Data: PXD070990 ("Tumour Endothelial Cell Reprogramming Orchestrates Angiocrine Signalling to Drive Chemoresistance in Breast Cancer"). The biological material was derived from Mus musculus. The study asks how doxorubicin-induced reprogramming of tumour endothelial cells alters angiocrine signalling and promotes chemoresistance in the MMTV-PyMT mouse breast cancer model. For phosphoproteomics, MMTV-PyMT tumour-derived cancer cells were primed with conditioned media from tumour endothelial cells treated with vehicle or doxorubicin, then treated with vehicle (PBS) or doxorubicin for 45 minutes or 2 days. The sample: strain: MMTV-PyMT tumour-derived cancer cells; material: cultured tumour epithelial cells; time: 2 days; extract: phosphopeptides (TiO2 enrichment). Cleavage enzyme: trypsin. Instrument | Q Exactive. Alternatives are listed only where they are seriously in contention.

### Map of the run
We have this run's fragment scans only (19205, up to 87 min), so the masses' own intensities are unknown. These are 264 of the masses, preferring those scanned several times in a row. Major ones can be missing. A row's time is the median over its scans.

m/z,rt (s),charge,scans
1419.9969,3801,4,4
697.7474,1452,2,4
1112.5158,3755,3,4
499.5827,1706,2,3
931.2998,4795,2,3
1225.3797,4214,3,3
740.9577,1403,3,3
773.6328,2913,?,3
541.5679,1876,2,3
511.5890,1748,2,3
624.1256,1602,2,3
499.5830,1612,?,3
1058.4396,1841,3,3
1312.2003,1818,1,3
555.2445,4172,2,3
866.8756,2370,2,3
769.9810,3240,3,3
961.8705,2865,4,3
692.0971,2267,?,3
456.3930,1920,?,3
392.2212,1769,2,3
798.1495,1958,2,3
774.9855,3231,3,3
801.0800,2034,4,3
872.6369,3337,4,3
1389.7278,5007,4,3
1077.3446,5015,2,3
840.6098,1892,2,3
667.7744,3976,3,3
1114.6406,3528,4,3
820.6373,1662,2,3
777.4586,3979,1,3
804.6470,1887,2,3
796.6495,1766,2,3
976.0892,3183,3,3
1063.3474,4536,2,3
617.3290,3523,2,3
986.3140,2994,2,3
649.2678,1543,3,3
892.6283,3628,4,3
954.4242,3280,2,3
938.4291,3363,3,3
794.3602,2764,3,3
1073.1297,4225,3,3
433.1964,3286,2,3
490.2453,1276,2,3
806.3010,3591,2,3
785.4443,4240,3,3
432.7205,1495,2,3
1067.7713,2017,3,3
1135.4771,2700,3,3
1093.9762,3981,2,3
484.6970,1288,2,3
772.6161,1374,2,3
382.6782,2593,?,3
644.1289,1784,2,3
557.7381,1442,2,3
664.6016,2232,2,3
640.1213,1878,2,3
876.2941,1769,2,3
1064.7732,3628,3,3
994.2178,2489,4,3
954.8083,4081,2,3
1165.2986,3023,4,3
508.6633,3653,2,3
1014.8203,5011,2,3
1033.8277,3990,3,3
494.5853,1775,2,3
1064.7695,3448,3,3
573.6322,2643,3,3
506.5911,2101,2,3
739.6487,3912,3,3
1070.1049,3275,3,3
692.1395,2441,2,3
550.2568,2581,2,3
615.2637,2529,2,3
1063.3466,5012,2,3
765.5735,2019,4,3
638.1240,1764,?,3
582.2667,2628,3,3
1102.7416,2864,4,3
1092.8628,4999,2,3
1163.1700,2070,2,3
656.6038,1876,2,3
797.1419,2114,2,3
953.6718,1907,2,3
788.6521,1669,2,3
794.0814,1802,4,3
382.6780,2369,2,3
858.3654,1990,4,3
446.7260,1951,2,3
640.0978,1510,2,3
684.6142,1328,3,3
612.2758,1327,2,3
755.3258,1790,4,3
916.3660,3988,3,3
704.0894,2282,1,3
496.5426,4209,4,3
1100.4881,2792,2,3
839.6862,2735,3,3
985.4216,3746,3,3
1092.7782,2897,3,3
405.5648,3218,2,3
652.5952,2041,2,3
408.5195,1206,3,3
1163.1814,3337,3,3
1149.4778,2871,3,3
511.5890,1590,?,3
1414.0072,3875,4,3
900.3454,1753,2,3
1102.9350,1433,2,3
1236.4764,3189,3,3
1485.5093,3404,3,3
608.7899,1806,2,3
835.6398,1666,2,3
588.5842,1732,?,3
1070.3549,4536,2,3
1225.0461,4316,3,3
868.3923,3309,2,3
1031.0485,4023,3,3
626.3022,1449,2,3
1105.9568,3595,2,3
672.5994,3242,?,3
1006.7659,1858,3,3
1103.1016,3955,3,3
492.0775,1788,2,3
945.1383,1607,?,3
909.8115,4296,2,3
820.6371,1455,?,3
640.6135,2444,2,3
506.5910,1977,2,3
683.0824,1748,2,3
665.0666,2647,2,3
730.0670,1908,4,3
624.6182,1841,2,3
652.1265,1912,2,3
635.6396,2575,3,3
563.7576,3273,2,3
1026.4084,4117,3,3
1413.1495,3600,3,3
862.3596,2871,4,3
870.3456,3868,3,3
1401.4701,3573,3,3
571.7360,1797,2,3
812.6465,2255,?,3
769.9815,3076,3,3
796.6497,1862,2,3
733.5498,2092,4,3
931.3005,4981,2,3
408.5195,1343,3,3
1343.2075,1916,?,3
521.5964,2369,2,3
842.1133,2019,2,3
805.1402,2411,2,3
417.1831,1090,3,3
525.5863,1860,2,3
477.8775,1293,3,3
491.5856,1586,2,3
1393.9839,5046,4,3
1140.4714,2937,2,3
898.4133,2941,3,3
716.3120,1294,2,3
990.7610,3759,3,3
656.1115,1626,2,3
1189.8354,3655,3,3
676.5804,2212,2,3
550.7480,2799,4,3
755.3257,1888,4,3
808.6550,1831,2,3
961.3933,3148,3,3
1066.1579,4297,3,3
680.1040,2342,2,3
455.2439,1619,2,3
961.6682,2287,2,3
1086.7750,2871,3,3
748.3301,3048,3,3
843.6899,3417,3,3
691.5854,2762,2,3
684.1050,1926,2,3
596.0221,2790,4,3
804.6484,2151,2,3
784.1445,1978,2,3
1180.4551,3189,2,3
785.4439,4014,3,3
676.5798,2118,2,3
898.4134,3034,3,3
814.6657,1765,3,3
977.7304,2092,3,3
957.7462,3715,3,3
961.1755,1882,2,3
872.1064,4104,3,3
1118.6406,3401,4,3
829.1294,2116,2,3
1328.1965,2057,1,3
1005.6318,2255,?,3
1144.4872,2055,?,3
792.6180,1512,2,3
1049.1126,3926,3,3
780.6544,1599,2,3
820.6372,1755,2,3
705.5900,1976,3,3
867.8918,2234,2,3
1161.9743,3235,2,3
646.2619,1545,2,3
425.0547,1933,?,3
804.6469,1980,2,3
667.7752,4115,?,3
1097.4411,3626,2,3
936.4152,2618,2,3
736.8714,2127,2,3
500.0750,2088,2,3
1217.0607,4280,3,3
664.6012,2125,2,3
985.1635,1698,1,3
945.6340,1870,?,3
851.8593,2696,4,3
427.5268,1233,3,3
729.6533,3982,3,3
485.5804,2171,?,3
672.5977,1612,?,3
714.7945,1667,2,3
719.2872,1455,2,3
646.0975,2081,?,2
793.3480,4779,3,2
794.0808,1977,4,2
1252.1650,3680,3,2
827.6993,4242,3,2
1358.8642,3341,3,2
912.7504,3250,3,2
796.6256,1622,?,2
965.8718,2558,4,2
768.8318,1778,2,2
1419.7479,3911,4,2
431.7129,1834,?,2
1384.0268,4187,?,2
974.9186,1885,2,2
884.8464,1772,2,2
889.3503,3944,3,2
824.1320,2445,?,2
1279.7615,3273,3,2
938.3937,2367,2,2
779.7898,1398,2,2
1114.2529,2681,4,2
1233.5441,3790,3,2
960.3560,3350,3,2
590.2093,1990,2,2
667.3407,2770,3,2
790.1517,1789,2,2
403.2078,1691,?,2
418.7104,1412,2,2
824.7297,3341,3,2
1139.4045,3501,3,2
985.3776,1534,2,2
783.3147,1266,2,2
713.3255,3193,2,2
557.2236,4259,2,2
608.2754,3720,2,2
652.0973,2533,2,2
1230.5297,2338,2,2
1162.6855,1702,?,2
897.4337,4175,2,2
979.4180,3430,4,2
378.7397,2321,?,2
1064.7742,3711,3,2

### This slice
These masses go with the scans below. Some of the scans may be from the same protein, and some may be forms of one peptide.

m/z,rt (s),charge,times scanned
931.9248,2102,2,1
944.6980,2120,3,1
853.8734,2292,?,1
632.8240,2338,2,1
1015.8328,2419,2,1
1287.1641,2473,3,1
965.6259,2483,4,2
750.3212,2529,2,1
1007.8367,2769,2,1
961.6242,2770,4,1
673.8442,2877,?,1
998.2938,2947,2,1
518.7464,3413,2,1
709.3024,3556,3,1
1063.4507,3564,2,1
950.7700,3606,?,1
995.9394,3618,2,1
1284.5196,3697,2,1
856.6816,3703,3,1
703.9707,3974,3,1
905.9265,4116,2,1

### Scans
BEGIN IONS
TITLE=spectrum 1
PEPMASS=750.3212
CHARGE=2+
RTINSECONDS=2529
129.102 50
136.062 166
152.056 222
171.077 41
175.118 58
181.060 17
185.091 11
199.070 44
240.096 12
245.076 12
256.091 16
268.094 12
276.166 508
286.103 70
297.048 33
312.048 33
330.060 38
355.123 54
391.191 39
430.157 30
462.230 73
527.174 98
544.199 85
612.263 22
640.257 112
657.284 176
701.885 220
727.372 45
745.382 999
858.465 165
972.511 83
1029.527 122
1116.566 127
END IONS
Matched peaks: y1 +R 175.118, y2 +T 276.166, y3 +D 391.191, y4 +A 462.230, y7 +PSV 745.382, y8 +L 858.465, y9 +N 972.511, y10 +G 1029.527, y11 +S 1116.566, b2 +S[Phospho]E 297.048, y7-H2O 727.372, b2-H3PO4 199.070, b3-H3PO4 286.103, b5-H3PO4 430.157, b6-H3PO4 544.199, b7-H3PO4 657.284, int(PS) 185.091
Likeliest peptide: S[Phospho]ESSGNLPSVADTR 0.98
From: A-kinase anchor protein 1, mitochondrial (Akap1, O08715)

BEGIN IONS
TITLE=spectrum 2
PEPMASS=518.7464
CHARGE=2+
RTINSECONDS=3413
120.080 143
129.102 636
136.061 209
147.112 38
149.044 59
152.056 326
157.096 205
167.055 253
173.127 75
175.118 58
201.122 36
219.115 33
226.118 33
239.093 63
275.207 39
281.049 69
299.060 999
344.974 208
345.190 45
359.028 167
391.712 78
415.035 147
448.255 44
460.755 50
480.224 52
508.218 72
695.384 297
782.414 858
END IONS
Matched peaks: no ion series assigned
Likeliest peptide: not identified

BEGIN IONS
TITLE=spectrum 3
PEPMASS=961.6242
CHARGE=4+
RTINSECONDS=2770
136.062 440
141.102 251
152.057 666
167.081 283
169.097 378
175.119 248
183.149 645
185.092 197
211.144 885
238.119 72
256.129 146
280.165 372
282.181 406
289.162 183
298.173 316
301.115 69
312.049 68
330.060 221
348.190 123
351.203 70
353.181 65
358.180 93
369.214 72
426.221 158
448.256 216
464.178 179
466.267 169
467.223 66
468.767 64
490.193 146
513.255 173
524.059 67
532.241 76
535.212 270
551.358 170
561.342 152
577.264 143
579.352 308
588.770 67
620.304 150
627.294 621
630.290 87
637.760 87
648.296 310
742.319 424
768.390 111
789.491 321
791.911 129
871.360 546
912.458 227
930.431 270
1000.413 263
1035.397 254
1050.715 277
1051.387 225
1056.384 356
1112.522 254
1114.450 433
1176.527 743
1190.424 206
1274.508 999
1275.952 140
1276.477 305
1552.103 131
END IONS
Matched peaks: y1 +R 175.119, y2 +N 289.162, y3 +H 426.221, y4 +S 513.255, y5 +N 627.294, y6 +D 742.319, y7 +E 871.360, y8 +E 1000.413, y9 +N 1114.450, b2 +LP 211.144, b3 +A 282.181, b5 +PS 466.267, b6 +L 579.352, b8 +PL 789.491, b5-H2O 448.256, b6-H2O 561.342, a2 183.149, a6 551.358, int(APS-H2O) 238.119, int(APS) 256.129, int(PSL-H2O) 280.165, int(PSL) 298.173, int(EGN) 301.115, int(PAPS) 353.181, int(PLM[Oxidation]) 358.180, int(APSL) 369.214
Likeliest peptide: LPAPSLPLM[Oxidation]MEGNGNGHEHC[Carbamidomethyl]S[Phospho]DC[Carbamidomethyl]ENEEDNSHNR 0.50 / LPAPSLPLMM[Oxidation]EGNGNGHEHC[Carbamidomethyl]S[Phospho]DC[Carbamidomethyl]ENEEDNSHNR 0.35
From: Glycylpeptide N-tetradecanoyltransferase 1 (Nmt1, O70310)

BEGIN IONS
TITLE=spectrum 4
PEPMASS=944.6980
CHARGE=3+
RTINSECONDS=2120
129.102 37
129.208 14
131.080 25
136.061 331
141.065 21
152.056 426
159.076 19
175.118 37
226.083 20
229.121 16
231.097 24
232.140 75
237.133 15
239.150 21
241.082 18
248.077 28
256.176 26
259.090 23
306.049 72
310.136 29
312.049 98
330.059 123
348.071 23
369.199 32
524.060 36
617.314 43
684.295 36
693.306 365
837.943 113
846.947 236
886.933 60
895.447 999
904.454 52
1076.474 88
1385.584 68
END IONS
Matched peaks: y1 +R 175.118, y2 +G 232.140, y3 +H 369.199, y5 +TF 617.314, y9 1076.474, y12^2+ +PPD 693.306, b2 +GT 159.076, y12-H2O^2+ 684.295, b2-H2O 141.065, a2 131.080
Likeliest peptide: GTSDSSSGNVSEGDS[Phospho]PPDSQEDTFHGR 0.30 / GTS[Phospho]DSSSGNVSEGDSPPDSQEDTFHGR 0.15 / GTSDS[Phospho]SSGNVSEGDSPPDSQEDTFHGR 0.15 / GTSDSS[Phospho]SGNVSEGDSPPDSQEDTFHGR 0.10
From: PHD finger protein 10 (Phf10, Q9D8M7), if the peptide is right

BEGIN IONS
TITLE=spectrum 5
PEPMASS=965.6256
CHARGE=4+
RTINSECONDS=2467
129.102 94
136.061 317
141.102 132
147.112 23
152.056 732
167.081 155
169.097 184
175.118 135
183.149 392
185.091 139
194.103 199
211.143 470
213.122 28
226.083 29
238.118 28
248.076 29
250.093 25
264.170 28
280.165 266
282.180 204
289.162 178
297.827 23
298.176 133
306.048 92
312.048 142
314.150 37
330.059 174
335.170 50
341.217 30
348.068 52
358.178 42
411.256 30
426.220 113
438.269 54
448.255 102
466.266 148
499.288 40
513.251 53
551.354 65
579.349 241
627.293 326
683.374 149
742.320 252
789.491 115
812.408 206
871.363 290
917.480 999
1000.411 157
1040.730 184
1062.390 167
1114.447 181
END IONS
Matched peaks: y1 +R 175.118, y2 +N 289.162, y3 +H 426.220, y4 +S 513.251, y5 +N 627.293, y5^2+ 314.150, y6 +D 742.320, y7 +E 871.363, y8 +E 1000.411, y9 +N 1114.447, b2 +LP 211.143, b3 +A 282.180, b5 +PS 466.266, b6 +L 579.349, b8 +PL 789.491, b3-H2O 264.170, b5-H2O 448.255, a2 183.149, a5 438.269, a6 551.354, int(PA-CO) 141.102, int(PS-H2O) 167.081, int(PA) 169.097, int(PS) 185.091, int(PSL-H2O) 280.165, int(PSL) 298.176, int(PLM[Oxidation]) 358.178, int(SLPL) 411.256
Likeliest peptide: LPAPSLPLM[Oxidation]M[Oxidation]EGNGNGHEHC[Carbamidomethyl]S[Phospho]DC[Carbamidomethyl]ENEEDNSHNR 0.90
From: Glycylpeptide N-tetradecanoyltransferase 1 (Nmt1, O70310)

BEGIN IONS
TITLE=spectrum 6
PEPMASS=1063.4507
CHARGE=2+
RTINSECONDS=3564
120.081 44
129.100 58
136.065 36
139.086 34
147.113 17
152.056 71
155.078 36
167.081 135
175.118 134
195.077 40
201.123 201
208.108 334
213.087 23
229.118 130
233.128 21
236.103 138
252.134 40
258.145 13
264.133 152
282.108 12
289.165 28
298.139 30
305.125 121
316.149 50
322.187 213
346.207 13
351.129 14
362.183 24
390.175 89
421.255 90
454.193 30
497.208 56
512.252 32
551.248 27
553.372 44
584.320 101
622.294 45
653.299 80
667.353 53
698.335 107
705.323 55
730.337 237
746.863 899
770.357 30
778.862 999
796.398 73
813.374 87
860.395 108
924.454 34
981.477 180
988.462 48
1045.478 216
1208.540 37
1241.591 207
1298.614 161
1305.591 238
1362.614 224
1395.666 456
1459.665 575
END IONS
Matched peaks: y1 +R 175.118, y2 +F 322.187, y3 +V 421.255, y4 +Y 584.320, y6 +EM[Oxidation] 860.395, y7 +Q 988.462, y8 +G 1045.478, y9 +Y 1208.540, y10 +P 1305.591, y10^2+ 653.299, y11 +G 1362.614, y12 +P 1459.665, y12^2+ 730.337, y13^2+ +P 778.862, b2 +DL 229.118, b3 +S 316.149, y5-CH4SO 667.353, y6-CH4SO 796.398, y7-CH4SO 924.454, y8-CH4SO 981.477, y10-CH4SO 1241.591, y11-CH4SO 1298.614, y12-CH4SO 1395.666, y12-CH4SO^2+ 698.335, y13-CH4SO^2+ 746.863, y13-NH3^2+ 770.357, y14-H3PO4^2+ 813.374, b3-H2O 298.139, a2 201.123, int(PPG) 252.134, int(PPGPY) 512.252, Imm-F 120.081
Likeliest peptide: DLSSS[Phospho]PPGPYGQEM[Oxidation]YVFR 0.95
From: 5'-AMP-activated protein kinase subunit beta-2 (Prkab2, Q6PAM0)

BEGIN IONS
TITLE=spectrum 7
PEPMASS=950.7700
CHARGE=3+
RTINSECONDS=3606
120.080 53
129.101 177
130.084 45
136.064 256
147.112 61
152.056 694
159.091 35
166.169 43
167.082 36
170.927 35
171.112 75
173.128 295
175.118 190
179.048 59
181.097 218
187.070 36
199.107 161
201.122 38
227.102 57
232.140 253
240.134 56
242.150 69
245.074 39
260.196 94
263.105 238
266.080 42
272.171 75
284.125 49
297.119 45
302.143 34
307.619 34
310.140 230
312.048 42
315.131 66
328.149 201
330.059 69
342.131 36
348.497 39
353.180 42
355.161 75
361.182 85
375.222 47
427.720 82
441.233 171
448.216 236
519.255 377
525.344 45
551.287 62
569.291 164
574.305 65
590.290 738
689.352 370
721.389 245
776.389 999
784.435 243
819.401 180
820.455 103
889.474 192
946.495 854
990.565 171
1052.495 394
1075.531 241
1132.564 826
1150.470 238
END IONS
Matched peaks: y1 +R 175.118, y2 +G 232.140, y3 +E 361.182, y3^2+ 181.097, y4 +S 448.216, y5 +A 519.255, y6 +A 590.290, y7 +V 689.352, y8 +S 776.389, y9 +L 889.474, y10 +G 946.495, y11 +E 1075.531, y12 +G 1132.564, b11 1150.470, b4-H3PO4 355.161, b11-H3PO4 1052.495, a2 201.122, int(GL) 171.112, int(EG) 187.070, int(PT) 199.107, int(LQ) 242.150, int(QGE-H2O) 297.119, int(PTE-H2O) 310.140, int(QGE) 315.131, int(PTE) 328.149, int(LPTE) 441.233, int(PTELQ) 569.291
Likeliest peptide: VEGS[Phospho]PTEEAGLPTELQGEGLSVAASEGR 0.90 / VEGSPT[Phospho]EEAGLPTELQGEGLSVAASEGR 0.05
From: Lipopolysaccharide-responsive and beige-like anchor protein (Lrba, E9Q3Y4)

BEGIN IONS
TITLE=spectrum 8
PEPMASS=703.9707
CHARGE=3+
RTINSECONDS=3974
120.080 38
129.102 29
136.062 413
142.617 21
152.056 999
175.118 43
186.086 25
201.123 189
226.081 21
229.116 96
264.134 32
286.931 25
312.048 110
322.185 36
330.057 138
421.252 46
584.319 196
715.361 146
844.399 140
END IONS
Compared with scan 6, the neutral mass is about 16.00 Da lighter. Recurring here: that scan's b2, y1, y2, y3 and y4. Moved by the same mass: that scan's y6 to 844.399.
Matched peaks: y1 +R 175.118, y2 +F 322.185, y3 +V 421.252, y4 +Y 584.319, y5 +M 715.361, y6 +E 844.399, b2 +DL 229.116, a2 201.123, Imm-F 120.080
Likeliest peptide: DLSSS[Phospho]PPGPYGQEMYVFR 0.60 / DLSS[Phospho]SPPGPYGQEMYVFR 0.15 / DLS[Phospho]SSPPGPYGQEMYVFR 0.10 / DLSSSPPGPY[Phospho]GQEMYVFR 0.05
From: 5'-AMP-activated protein kinase subunit beta-2 (Prkab2, Q6PAM0)

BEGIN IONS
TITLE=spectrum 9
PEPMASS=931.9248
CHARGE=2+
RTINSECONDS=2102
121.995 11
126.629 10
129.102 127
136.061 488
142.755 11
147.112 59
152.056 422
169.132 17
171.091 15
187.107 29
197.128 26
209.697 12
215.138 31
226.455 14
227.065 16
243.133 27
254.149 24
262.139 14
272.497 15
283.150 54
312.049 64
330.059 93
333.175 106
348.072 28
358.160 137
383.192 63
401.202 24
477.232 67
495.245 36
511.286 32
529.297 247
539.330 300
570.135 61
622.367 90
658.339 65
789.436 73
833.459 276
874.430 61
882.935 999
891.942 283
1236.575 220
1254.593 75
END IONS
Matched peaks: y1 +K 147.112, y3 +GE 333.175, y5 +PV 529.297, y6 +E 658.339, y1-H2O 129.102, y5-H2O 511.286, b3-H3PO4 283.150, b5-H3PO4 477.232, b12-H3PO4 1236.575, precursor-H3PO4^2+ 882.935, int(PVG) 254.149, int(EVE) 358.160, int(EPVG) 383.192
Likeliest peptide: RGS[Phospho]GHPAYAEVEPVGEK 0.90
From: Plexin domain-containing protein 2 (Plxdc2, Q9DC11)

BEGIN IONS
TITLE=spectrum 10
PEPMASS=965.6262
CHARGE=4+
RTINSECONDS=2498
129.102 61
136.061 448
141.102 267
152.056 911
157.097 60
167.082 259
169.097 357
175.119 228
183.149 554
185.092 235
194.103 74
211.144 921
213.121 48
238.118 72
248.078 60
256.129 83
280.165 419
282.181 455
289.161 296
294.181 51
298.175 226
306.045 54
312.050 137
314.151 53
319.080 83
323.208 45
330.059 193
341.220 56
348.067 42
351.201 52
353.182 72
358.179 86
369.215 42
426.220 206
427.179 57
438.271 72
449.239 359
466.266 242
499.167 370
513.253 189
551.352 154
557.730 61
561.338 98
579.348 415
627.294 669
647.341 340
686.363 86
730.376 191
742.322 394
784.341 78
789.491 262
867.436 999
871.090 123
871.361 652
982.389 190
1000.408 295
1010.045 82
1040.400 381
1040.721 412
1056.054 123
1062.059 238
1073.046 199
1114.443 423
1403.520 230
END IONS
Same precursor as scan 5. The peaks in common include scan 5's y3, y4, y5, y5^2+, y6, y7, y8 and y9.
Matched peaks: y1 +R 175.119, y2 +N 289.161, y3 +H 426.220, y4 +S 513.253, y5 +N 627.294, y5^2+ 314.151, y6 +D 742.322, y7 +E 871.361, y8 +E 1000.408, y9 +N 1114.443, y9^2+ 557.730, y11 +C[Carbamidomethyl]E 1403.520, b2 +LP 211.144, b3 +A 282.181, b5 +PS 466.266, b6 +L 579.348, b8 +PL 789.491, y7-H2O^2+ 427.179, y8-H2O 982.389, b6-H2O 561.338, a2 183.149, a5 438.271, a6 551.352, int(PA-CO) 141.102, int(PS-CO) 157.097, int(PS-H2O) 167.082, int(PA) 169.097, int(PS) 185.092, int(APS-H2O) 238.118, int(APS) 256.129, int(PSL-H2O) 280.165, int(PSL) 298.175, int(PAPS) 353.182, int(PLM[Oxidation]) 358.179, int(APSL) 369.215
Likeliest peptide: LPAPSLPLM[Oxidation]M[Oxidation]EGNGNGHEHC[Carbamidomethyl]S[Phospho]DC[Carbamidomethyl]ENEEDNSHNR 0.90
From: Glycylpeptide N-tetradecanoyltransferase 1 (Nmt1, O70310)

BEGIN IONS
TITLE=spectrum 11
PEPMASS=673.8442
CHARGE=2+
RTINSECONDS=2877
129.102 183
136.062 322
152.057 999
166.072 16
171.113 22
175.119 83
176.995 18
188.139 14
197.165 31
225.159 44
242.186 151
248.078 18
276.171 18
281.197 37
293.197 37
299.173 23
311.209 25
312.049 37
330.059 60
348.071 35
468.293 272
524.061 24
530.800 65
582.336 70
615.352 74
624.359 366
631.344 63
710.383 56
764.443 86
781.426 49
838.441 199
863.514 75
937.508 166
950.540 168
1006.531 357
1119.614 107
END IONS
Matched peaks: y1 +R 175.119, y4 +PPV 468.293, y5 +N 582.336, b2 +LG 171.113, b3 +Q 299.173, y7-H3PO4 764.443, y8-H3PO4 863.514, y9-H3PO4 950.540, b8-H3PO4 781.426
Likeliest peptide: LGQSVS[Phospho]LNPPVR 0.98
From: GTP-binding protein REM 1 (Rem1, O35929)

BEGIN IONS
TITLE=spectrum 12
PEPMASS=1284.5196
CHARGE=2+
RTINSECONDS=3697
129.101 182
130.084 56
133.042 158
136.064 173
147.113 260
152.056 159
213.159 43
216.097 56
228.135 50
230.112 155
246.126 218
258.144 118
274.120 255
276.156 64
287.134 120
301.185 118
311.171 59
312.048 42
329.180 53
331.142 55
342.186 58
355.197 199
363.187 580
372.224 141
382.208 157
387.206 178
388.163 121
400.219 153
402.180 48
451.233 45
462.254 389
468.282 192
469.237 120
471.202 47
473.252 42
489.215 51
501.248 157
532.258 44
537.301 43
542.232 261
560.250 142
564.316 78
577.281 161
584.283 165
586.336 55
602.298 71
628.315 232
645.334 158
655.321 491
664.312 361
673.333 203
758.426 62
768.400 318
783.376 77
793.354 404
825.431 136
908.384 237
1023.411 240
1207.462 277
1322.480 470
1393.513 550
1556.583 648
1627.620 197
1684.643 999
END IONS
Matched peaks: y1 +K 147.113, y2 +E 276.156, y3 +S 363.187, y4 +V 462.254, y5 +D 577.281, y6 +S 664.312, y7 +E 793.354, y8 +D 908.384, y9 +D 1023.411, b3 +ATG 230.112, b4 +G 287.134, b5 +L 400.219, b6 +C[Carbamidomethyl] 560.250, b7 +L 673.333, y1-H2O 129.101, y1-NH3 130.084, y2-H2O 258.144, y11-H3PO4 1207.462, y12-H3PO4 1322.480, y13-H3PO4 1393.513, y14-H3PO4 1556.583, y15-H3PO4 1627.620, y16-H3PO4 1684.643, b5-H2O 382.208, b6-H2O 542.232, b7-H2O 655.321, b8-H2O 768.400, b9-H2O 825.431, a5 372.224, a6 532.258, a7 645.334, int(TGG) 216.097, int(GGL) 228.135, int(LC[Carbamidomethyl]-CO) 246.126, int(LC[Carbamidomethyl]) 274.120, int(TGGL) 329.180, int(GLC[Carbamidomethyl]) 331.142, int(LC[Carbamidomethyl]L) 387.206, int(GGLC[Carbamidomethyl]) 388.163, Imm-C(cam) 133.042
Likeliest peptide: ATGGLC[Carbamidomethyl]LLGAYADS[Phospho]DDDESDVSEK 0.99
From: Formin-binding protein 4 (Fnbp4, Q6ZQ03)

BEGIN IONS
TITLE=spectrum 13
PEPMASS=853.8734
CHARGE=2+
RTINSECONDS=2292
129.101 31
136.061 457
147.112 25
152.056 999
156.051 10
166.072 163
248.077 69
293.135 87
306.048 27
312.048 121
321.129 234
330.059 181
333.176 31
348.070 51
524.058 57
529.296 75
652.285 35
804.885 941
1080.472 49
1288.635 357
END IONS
Relative to scan 9, the neutral mass is about 156.10 Da lighter. Shared peaks include that scan's y1, y3 and y5.
Matched peaks: y1 +K 147.112, y3 +GE 333.176, y5 +PV 529.296, y12 1288.635, y1-H2O 129.101, b4-H3PO4 321.129, b7-H3PO4 652.285, b11-H3PO4 1080.472, precursor-H3PO4^2+ 804.885
Likeliest peptide: GS[Phospho]GHPAYAEVEPVGEK 0.90
From: Plexin domain-containing protein 2 (Plxdc2, Q9DC11)

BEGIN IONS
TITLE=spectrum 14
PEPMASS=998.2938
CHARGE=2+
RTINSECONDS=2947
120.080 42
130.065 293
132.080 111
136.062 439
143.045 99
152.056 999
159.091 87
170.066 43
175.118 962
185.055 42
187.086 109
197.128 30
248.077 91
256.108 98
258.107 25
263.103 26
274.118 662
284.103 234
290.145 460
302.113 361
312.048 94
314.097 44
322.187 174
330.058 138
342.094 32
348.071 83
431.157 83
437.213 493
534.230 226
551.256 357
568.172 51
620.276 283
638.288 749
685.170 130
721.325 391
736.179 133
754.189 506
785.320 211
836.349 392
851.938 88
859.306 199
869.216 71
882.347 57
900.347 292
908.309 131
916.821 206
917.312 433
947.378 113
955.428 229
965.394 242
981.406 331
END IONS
Matched peaks: no ion series assigned
Likeliest peptide: no reliable match

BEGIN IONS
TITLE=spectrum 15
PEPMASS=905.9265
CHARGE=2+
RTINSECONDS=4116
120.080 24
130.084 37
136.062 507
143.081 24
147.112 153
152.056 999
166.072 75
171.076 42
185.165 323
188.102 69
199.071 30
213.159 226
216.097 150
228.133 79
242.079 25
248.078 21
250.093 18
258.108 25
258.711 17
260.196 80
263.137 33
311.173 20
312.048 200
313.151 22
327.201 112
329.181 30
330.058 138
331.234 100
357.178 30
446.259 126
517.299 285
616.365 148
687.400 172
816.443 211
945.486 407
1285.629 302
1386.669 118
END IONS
Matched peaks: y1 +K 147.112, y2 +L 260.196, y4 +QE 517.299, y6 +GL 687.400, y7 +E 816.443, y1-NH3 130.084
Likeliest peptide: DLLDS[Phospho]KENEGLQELK 0.90
From: Tripartite motif-containing 30C (Trim30c, D3YVI9)

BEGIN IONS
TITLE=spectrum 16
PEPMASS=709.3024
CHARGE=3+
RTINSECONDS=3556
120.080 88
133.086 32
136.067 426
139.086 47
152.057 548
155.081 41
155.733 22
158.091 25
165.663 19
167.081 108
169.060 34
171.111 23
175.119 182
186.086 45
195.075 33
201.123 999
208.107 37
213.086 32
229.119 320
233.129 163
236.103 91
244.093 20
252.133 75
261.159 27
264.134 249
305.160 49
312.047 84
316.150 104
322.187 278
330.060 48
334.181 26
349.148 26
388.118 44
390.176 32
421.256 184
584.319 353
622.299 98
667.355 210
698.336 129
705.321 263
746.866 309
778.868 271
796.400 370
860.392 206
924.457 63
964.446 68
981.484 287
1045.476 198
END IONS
Same neutral mass as scan 6, in a different charge state and at about the same time. Shared peaks include that scan's b3, y1, y2, y3, y4, y6, y8 and y13^2+.
Matched peaks: y1 +R 175.119, y2 +F 322.187, y3 +V 421.256, y4 +Y 584.319, y6 +EM[Oxidation] 860.392, y8 +GQ 1045.476, y13^2+ 778.868, b2 +DL 229.119, b3 +S 316.150, y1-NH3 158.091, y2-NH3 305.160, y5-CH4SO 667.355, y6-CH4SO 796.400, y7-CH4SO 924.457, y8-CH4SO 981.484, y13-CH4SO^2+ 746.866, a2 201.123, int(PG) 155.081, int(GQ) 186.086, int(PPG) 252.133, int(YGQ) 349.148, Imm-F 120.080
Likeliest peptide: DLSSS[Phospho]PPGPYGQEM[Oxidation]YVFR 0.80 / DLSS[Phospho]SPPGPYGQEM[Oxidation]YVFR 0.15
From: 5'-AMP-activated protein kinase subunit beta-2 (Prkab2, Q6PAM0)

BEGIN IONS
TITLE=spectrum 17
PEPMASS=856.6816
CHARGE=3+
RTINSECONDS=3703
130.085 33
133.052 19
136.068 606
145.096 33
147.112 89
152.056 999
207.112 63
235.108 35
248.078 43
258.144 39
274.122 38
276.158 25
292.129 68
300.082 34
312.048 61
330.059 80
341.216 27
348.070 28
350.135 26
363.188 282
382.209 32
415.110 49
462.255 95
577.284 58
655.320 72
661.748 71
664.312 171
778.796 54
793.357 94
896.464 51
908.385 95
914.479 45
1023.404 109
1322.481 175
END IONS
Same neutral mass as scan 12, at another charge and at about the same time. Shared peaks include that scan's y2, y3, y4, y5, y6, y7, y8 and y9.
Matched peaks: y1 +K 147.112, y2 +E 276.158, y3 +S 363.188, y4 +V 462.255, y5 +D 577.284, y6 +S 664.312, y7 +E 793.357, y8 +D 908.385, y9 +D 1023.404, b10 914.479, y1-NH3 130.085, y2-H2O 258.144, y12-H3PO4 1322.481, y12-H3PO4^2+ 661.748, y14-H3PO4^2+ 778.796, b5-H2O 382.209, b7-H2O 655.320, b10-H2O 896.464, a2 145.096, int(AY-CO) 207.112, int(AY) 235.108, int(LC[Carbamidomethyl]) 274.122, int(GAY) 292.129, int(YAD) 350.135
Likeliest peptide: ATGGLC[Carbamidomethyl]LLGAYADS[Phospho]DDDESDVSEK 0.90
From: Formin-binding protein 4 (Fnbp4, Q6ZQ03)

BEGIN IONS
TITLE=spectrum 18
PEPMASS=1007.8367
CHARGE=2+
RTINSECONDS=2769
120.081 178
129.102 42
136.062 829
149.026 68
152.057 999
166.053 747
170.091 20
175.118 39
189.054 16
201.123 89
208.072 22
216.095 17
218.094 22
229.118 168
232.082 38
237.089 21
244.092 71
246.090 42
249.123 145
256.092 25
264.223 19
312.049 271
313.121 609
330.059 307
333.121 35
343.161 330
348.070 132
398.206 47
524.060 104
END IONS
Matched peaks: y1 +M[Oxidation] 166.053, y2 +F 313.121, b2 +VE 229.118, b3 +N 343.161, y2-CH4SO 249.123, a2 201.123, int(NMS) 333.121, Imm-F 120.081
Likeliest peptide: VENMSSNQDGNDS[Phospho]DEFM[Oxidation] 0.40 / VENMSS[Phospho]NQDGNDSDEFM[Oxidation] 0.25 / VENMS[Phospho]SNQDGNDSDEFM[Oxidation] 0.20
From: Coiled-coil domain-containing protein 25 (Ccdc25, Q78PG9)

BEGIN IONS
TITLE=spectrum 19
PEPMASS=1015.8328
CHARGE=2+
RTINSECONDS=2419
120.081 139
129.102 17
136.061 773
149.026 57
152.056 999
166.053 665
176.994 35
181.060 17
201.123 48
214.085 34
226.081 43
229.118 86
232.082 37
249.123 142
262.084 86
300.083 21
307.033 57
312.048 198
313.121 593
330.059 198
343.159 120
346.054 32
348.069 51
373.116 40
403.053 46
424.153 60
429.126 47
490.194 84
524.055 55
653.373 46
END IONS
Matched peaks: y1 +M[Oxidation] 166.053, y2 +F 313.121, b2 +VE 229.118, b3 +N 343.159, b4 +M[Oxidation] 490.194, y2-CH4SO 249.123, y3-H2O 424.153, a2 201.123, Imm-F 120.081
Likeliest peptide: VENM[Oxidation]SSNQDGNDS[Phospho]DEFM[Oxidation] 0.35 / VENM[Oxidation]SS[Phospho]NQDGNDSDEFM[Oxidation] 0.30 / VENM[Oxidation]S[Phospho]SNQDGNDSDEFM[Oxidation] 0.20
From: Coiled-coil domain-containing protein 25 (Ccdc25, Q78PG9)

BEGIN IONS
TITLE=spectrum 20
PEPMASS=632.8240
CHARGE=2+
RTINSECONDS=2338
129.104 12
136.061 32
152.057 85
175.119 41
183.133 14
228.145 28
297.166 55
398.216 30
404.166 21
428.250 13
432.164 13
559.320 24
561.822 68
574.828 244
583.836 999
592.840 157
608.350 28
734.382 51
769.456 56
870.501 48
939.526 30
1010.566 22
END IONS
Matched peaks: y1 +R 175.119, y5 559.320, y7 +PL 769.456, y8 +T 870.501, b2 +RA 228.145, y9-H3PO4 939.526, y10-H3PO4 1010.566, b3-H3PO4 297.166, b4-H3PO4 398.216, b6-H3PO4 608.350, precursor-H3PO4^2+ 583.836
Likeliest peptide: RAS[Phospho]TPLPLSSR 0.98
From: GTP-binding protein REM 1 (Rem1, O35929)

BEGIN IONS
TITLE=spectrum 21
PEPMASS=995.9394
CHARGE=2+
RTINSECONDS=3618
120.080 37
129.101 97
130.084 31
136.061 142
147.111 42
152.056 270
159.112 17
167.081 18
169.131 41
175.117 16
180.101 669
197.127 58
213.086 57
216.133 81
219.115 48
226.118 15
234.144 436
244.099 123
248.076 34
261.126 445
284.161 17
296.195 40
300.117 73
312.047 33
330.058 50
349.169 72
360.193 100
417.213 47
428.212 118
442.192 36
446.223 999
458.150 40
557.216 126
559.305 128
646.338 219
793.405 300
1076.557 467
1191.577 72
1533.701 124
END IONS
Matched peaks: y1 +K 147.111, y2 +S 234.144, y3 +D 349.169, y4 +P 446.223, y5 +L 559.305, y6 +S 646.338, y7 +F 793.405, y10 +PSV 1076.557, y11 +D 1191.577, b2 +IM[Oxidation] 261.126, b3 +V 360.193, b4 +G 417.213, y1-H2O 129.101, y2-H2O 216.133, y4-H2O 428.212, y15-H3PO4 1533.701, b2-CH4SO 197.127, b3-CH4SO 296.195, int(DP) 213.086, int(PSV) 284.161, int(DPS) 300.117, Imm-F 120.080
Likeliest peptide: IM[Oxidation]VGS[Phospho]TDDPSVFSLPDSK 0.60 / IM[Oxidation]VGST[Phospho]DDPSVFSLPDSK 0.35
From: 5'-AMP-activated protein kinase subunit beta-2 (Prkab2, Q6PAM0)

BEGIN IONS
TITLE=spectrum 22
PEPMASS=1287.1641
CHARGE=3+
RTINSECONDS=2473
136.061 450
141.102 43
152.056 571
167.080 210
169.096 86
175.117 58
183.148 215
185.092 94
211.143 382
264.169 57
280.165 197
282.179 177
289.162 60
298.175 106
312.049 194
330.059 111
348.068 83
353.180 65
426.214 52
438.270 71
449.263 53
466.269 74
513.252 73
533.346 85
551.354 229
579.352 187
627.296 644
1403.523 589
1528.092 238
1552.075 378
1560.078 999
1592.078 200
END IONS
Same neutral mass as scan 5, at another charge and at about the same time. Shared peaks include scan 5's b3, b5, b6, y1, y2, y3, y4 and y5.
Matched peaks: y1 +R 175.117, y2 +N 289.162, y3 +H 426.214, y4 +S 513.252, y5 +N 627.296, y11 1403.523, b2 +LP 211.143, b3 +A 282.179, b5 +PS 466.269, b6 +L 579.352, y27-H3PO4^2+ 1592.078, b3-H2O 264.169, a2 183.148, a5 438.270, a6 551.354, int(PSL-H2O) 280.165, int(PSL) 298.175, int(PAPS) 353.180
Likeliest peptide: LPAPSLPLM[Oxidation]M[Oxidation]EGNGNGHEHC[Carbamidomethyl]S[Phospho]DC[Carbamidomethyl]ENEEDNSHNR 0.90
From: Glycylpeptide N-tetradecanoyltransferase 1 (Nmt1, O70310)

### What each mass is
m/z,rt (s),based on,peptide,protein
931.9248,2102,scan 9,RGS[Phospho]GHPAYAEVEPVGEK,Plxdc2
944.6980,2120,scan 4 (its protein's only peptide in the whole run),GTSDSSSGNVSEGDS[Phospho]PPDSQEDTFHGR (only a guess),"Phf10, if the peptide is right (rests on one peptide)"
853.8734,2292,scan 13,GS[Phospho]GHPAYAEVEPVGEK,Plxdc2
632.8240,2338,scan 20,RAS[Phospho]TPLPLSSR,Rem1
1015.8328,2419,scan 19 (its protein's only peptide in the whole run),VENM[Oxidation]SSNQDGNDS[Phospho]DEFM[Oxidation] (site uncertain),Ccdc25 (rests on one peptide)
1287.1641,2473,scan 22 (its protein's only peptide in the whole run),LPAPSLPLM[Oxidation]M[Oxidation]EGNGNGHEHC[Carbamidomethyl]S[Phospho]DC[Carbamidomethyl]ENEEDNSHNR,Nmt1 (rests on one peptide)
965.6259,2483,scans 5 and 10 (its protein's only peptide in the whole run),LPAPSLPLM[Oxidation]M[Oxidation]EGNGNGHEHC[Carbamidomethyl]S[Phospho]DC[Carbamidomethyl]ENEEDNSHNR,Nmt1 (rests on one peptide)
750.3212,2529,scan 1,S[Phospho]ESSGNLPSVADTR,Akap1
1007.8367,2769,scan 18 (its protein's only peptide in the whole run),VENMSSNQDGNDS[Phospho]DEFM[Oxidation] (site uncertain),Ccdc25 (rests on one peptide)
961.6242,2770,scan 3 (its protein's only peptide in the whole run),LPAPSLPLM[Oxidation]MEGNGNGHEHC[Carbamidomethyl]S[Phospho]DC[Carbamidomethyl]ENEEDNSHNR (site uncertain),Nmt1 (rests on one peptide)
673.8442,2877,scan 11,LGQSVS[Phospho]LNPPVR,Rem1
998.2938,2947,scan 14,unlabelled,-
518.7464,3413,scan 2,unlabelled,-
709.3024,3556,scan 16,DLSSS[Phospho]PPGPYGQEM[Oxidation]YVFR (site uncertain),Prkab2
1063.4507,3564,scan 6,DLSSS[Phospho]PPGPYGQEM[Oxidation]YVFR,Prkab2
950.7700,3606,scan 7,VEGS[Phospho]PTEEAGLPTELQGEGLSVAASEGR (site uncertain),Lrba
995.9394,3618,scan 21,IM[Oxidation]VGS[Phospho]TDDPSVFSLPDSK (site uncertain),Prkab2
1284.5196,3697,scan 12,ATGGLC[Carbamidomethyl]LLGAYADS[Phospho]DDDESDVSEK,Fnbp4
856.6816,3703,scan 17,ATGGLC[Carbamidomethyl]LLGAYADS[Phospho]DDDESDVSEK,Fnbp4
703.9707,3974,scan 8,DLSSS[Phospho]PPGPYGQEMYVFR (site uncertain),Prkab2
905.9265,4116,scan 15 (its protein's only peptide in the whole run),DLLDS[Phospho]KENEGLQELK,Trim30c (rests on one peptide)

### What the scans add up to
- Scans 6, 8, 16 and 21: 2 peptides of 5'-AMP-activated protein kinase subunit beta-2 (Prkab2, Q6PAM0). These scans cover residues 34-51 and 179-196 of its 271 residues.
- Scans 9 and 13: 2 peptides of Plexin domain-containing protein 2 (Plxdc2, Q9DC11). These scans cover residues 505-521 of its 530 residues.
- Scans 11 and 20: 2 peptides of GTP-binding protein REM 1 (Rem1, O35929). These scans cover residues 16-26 and 46-57 of its 297 residues.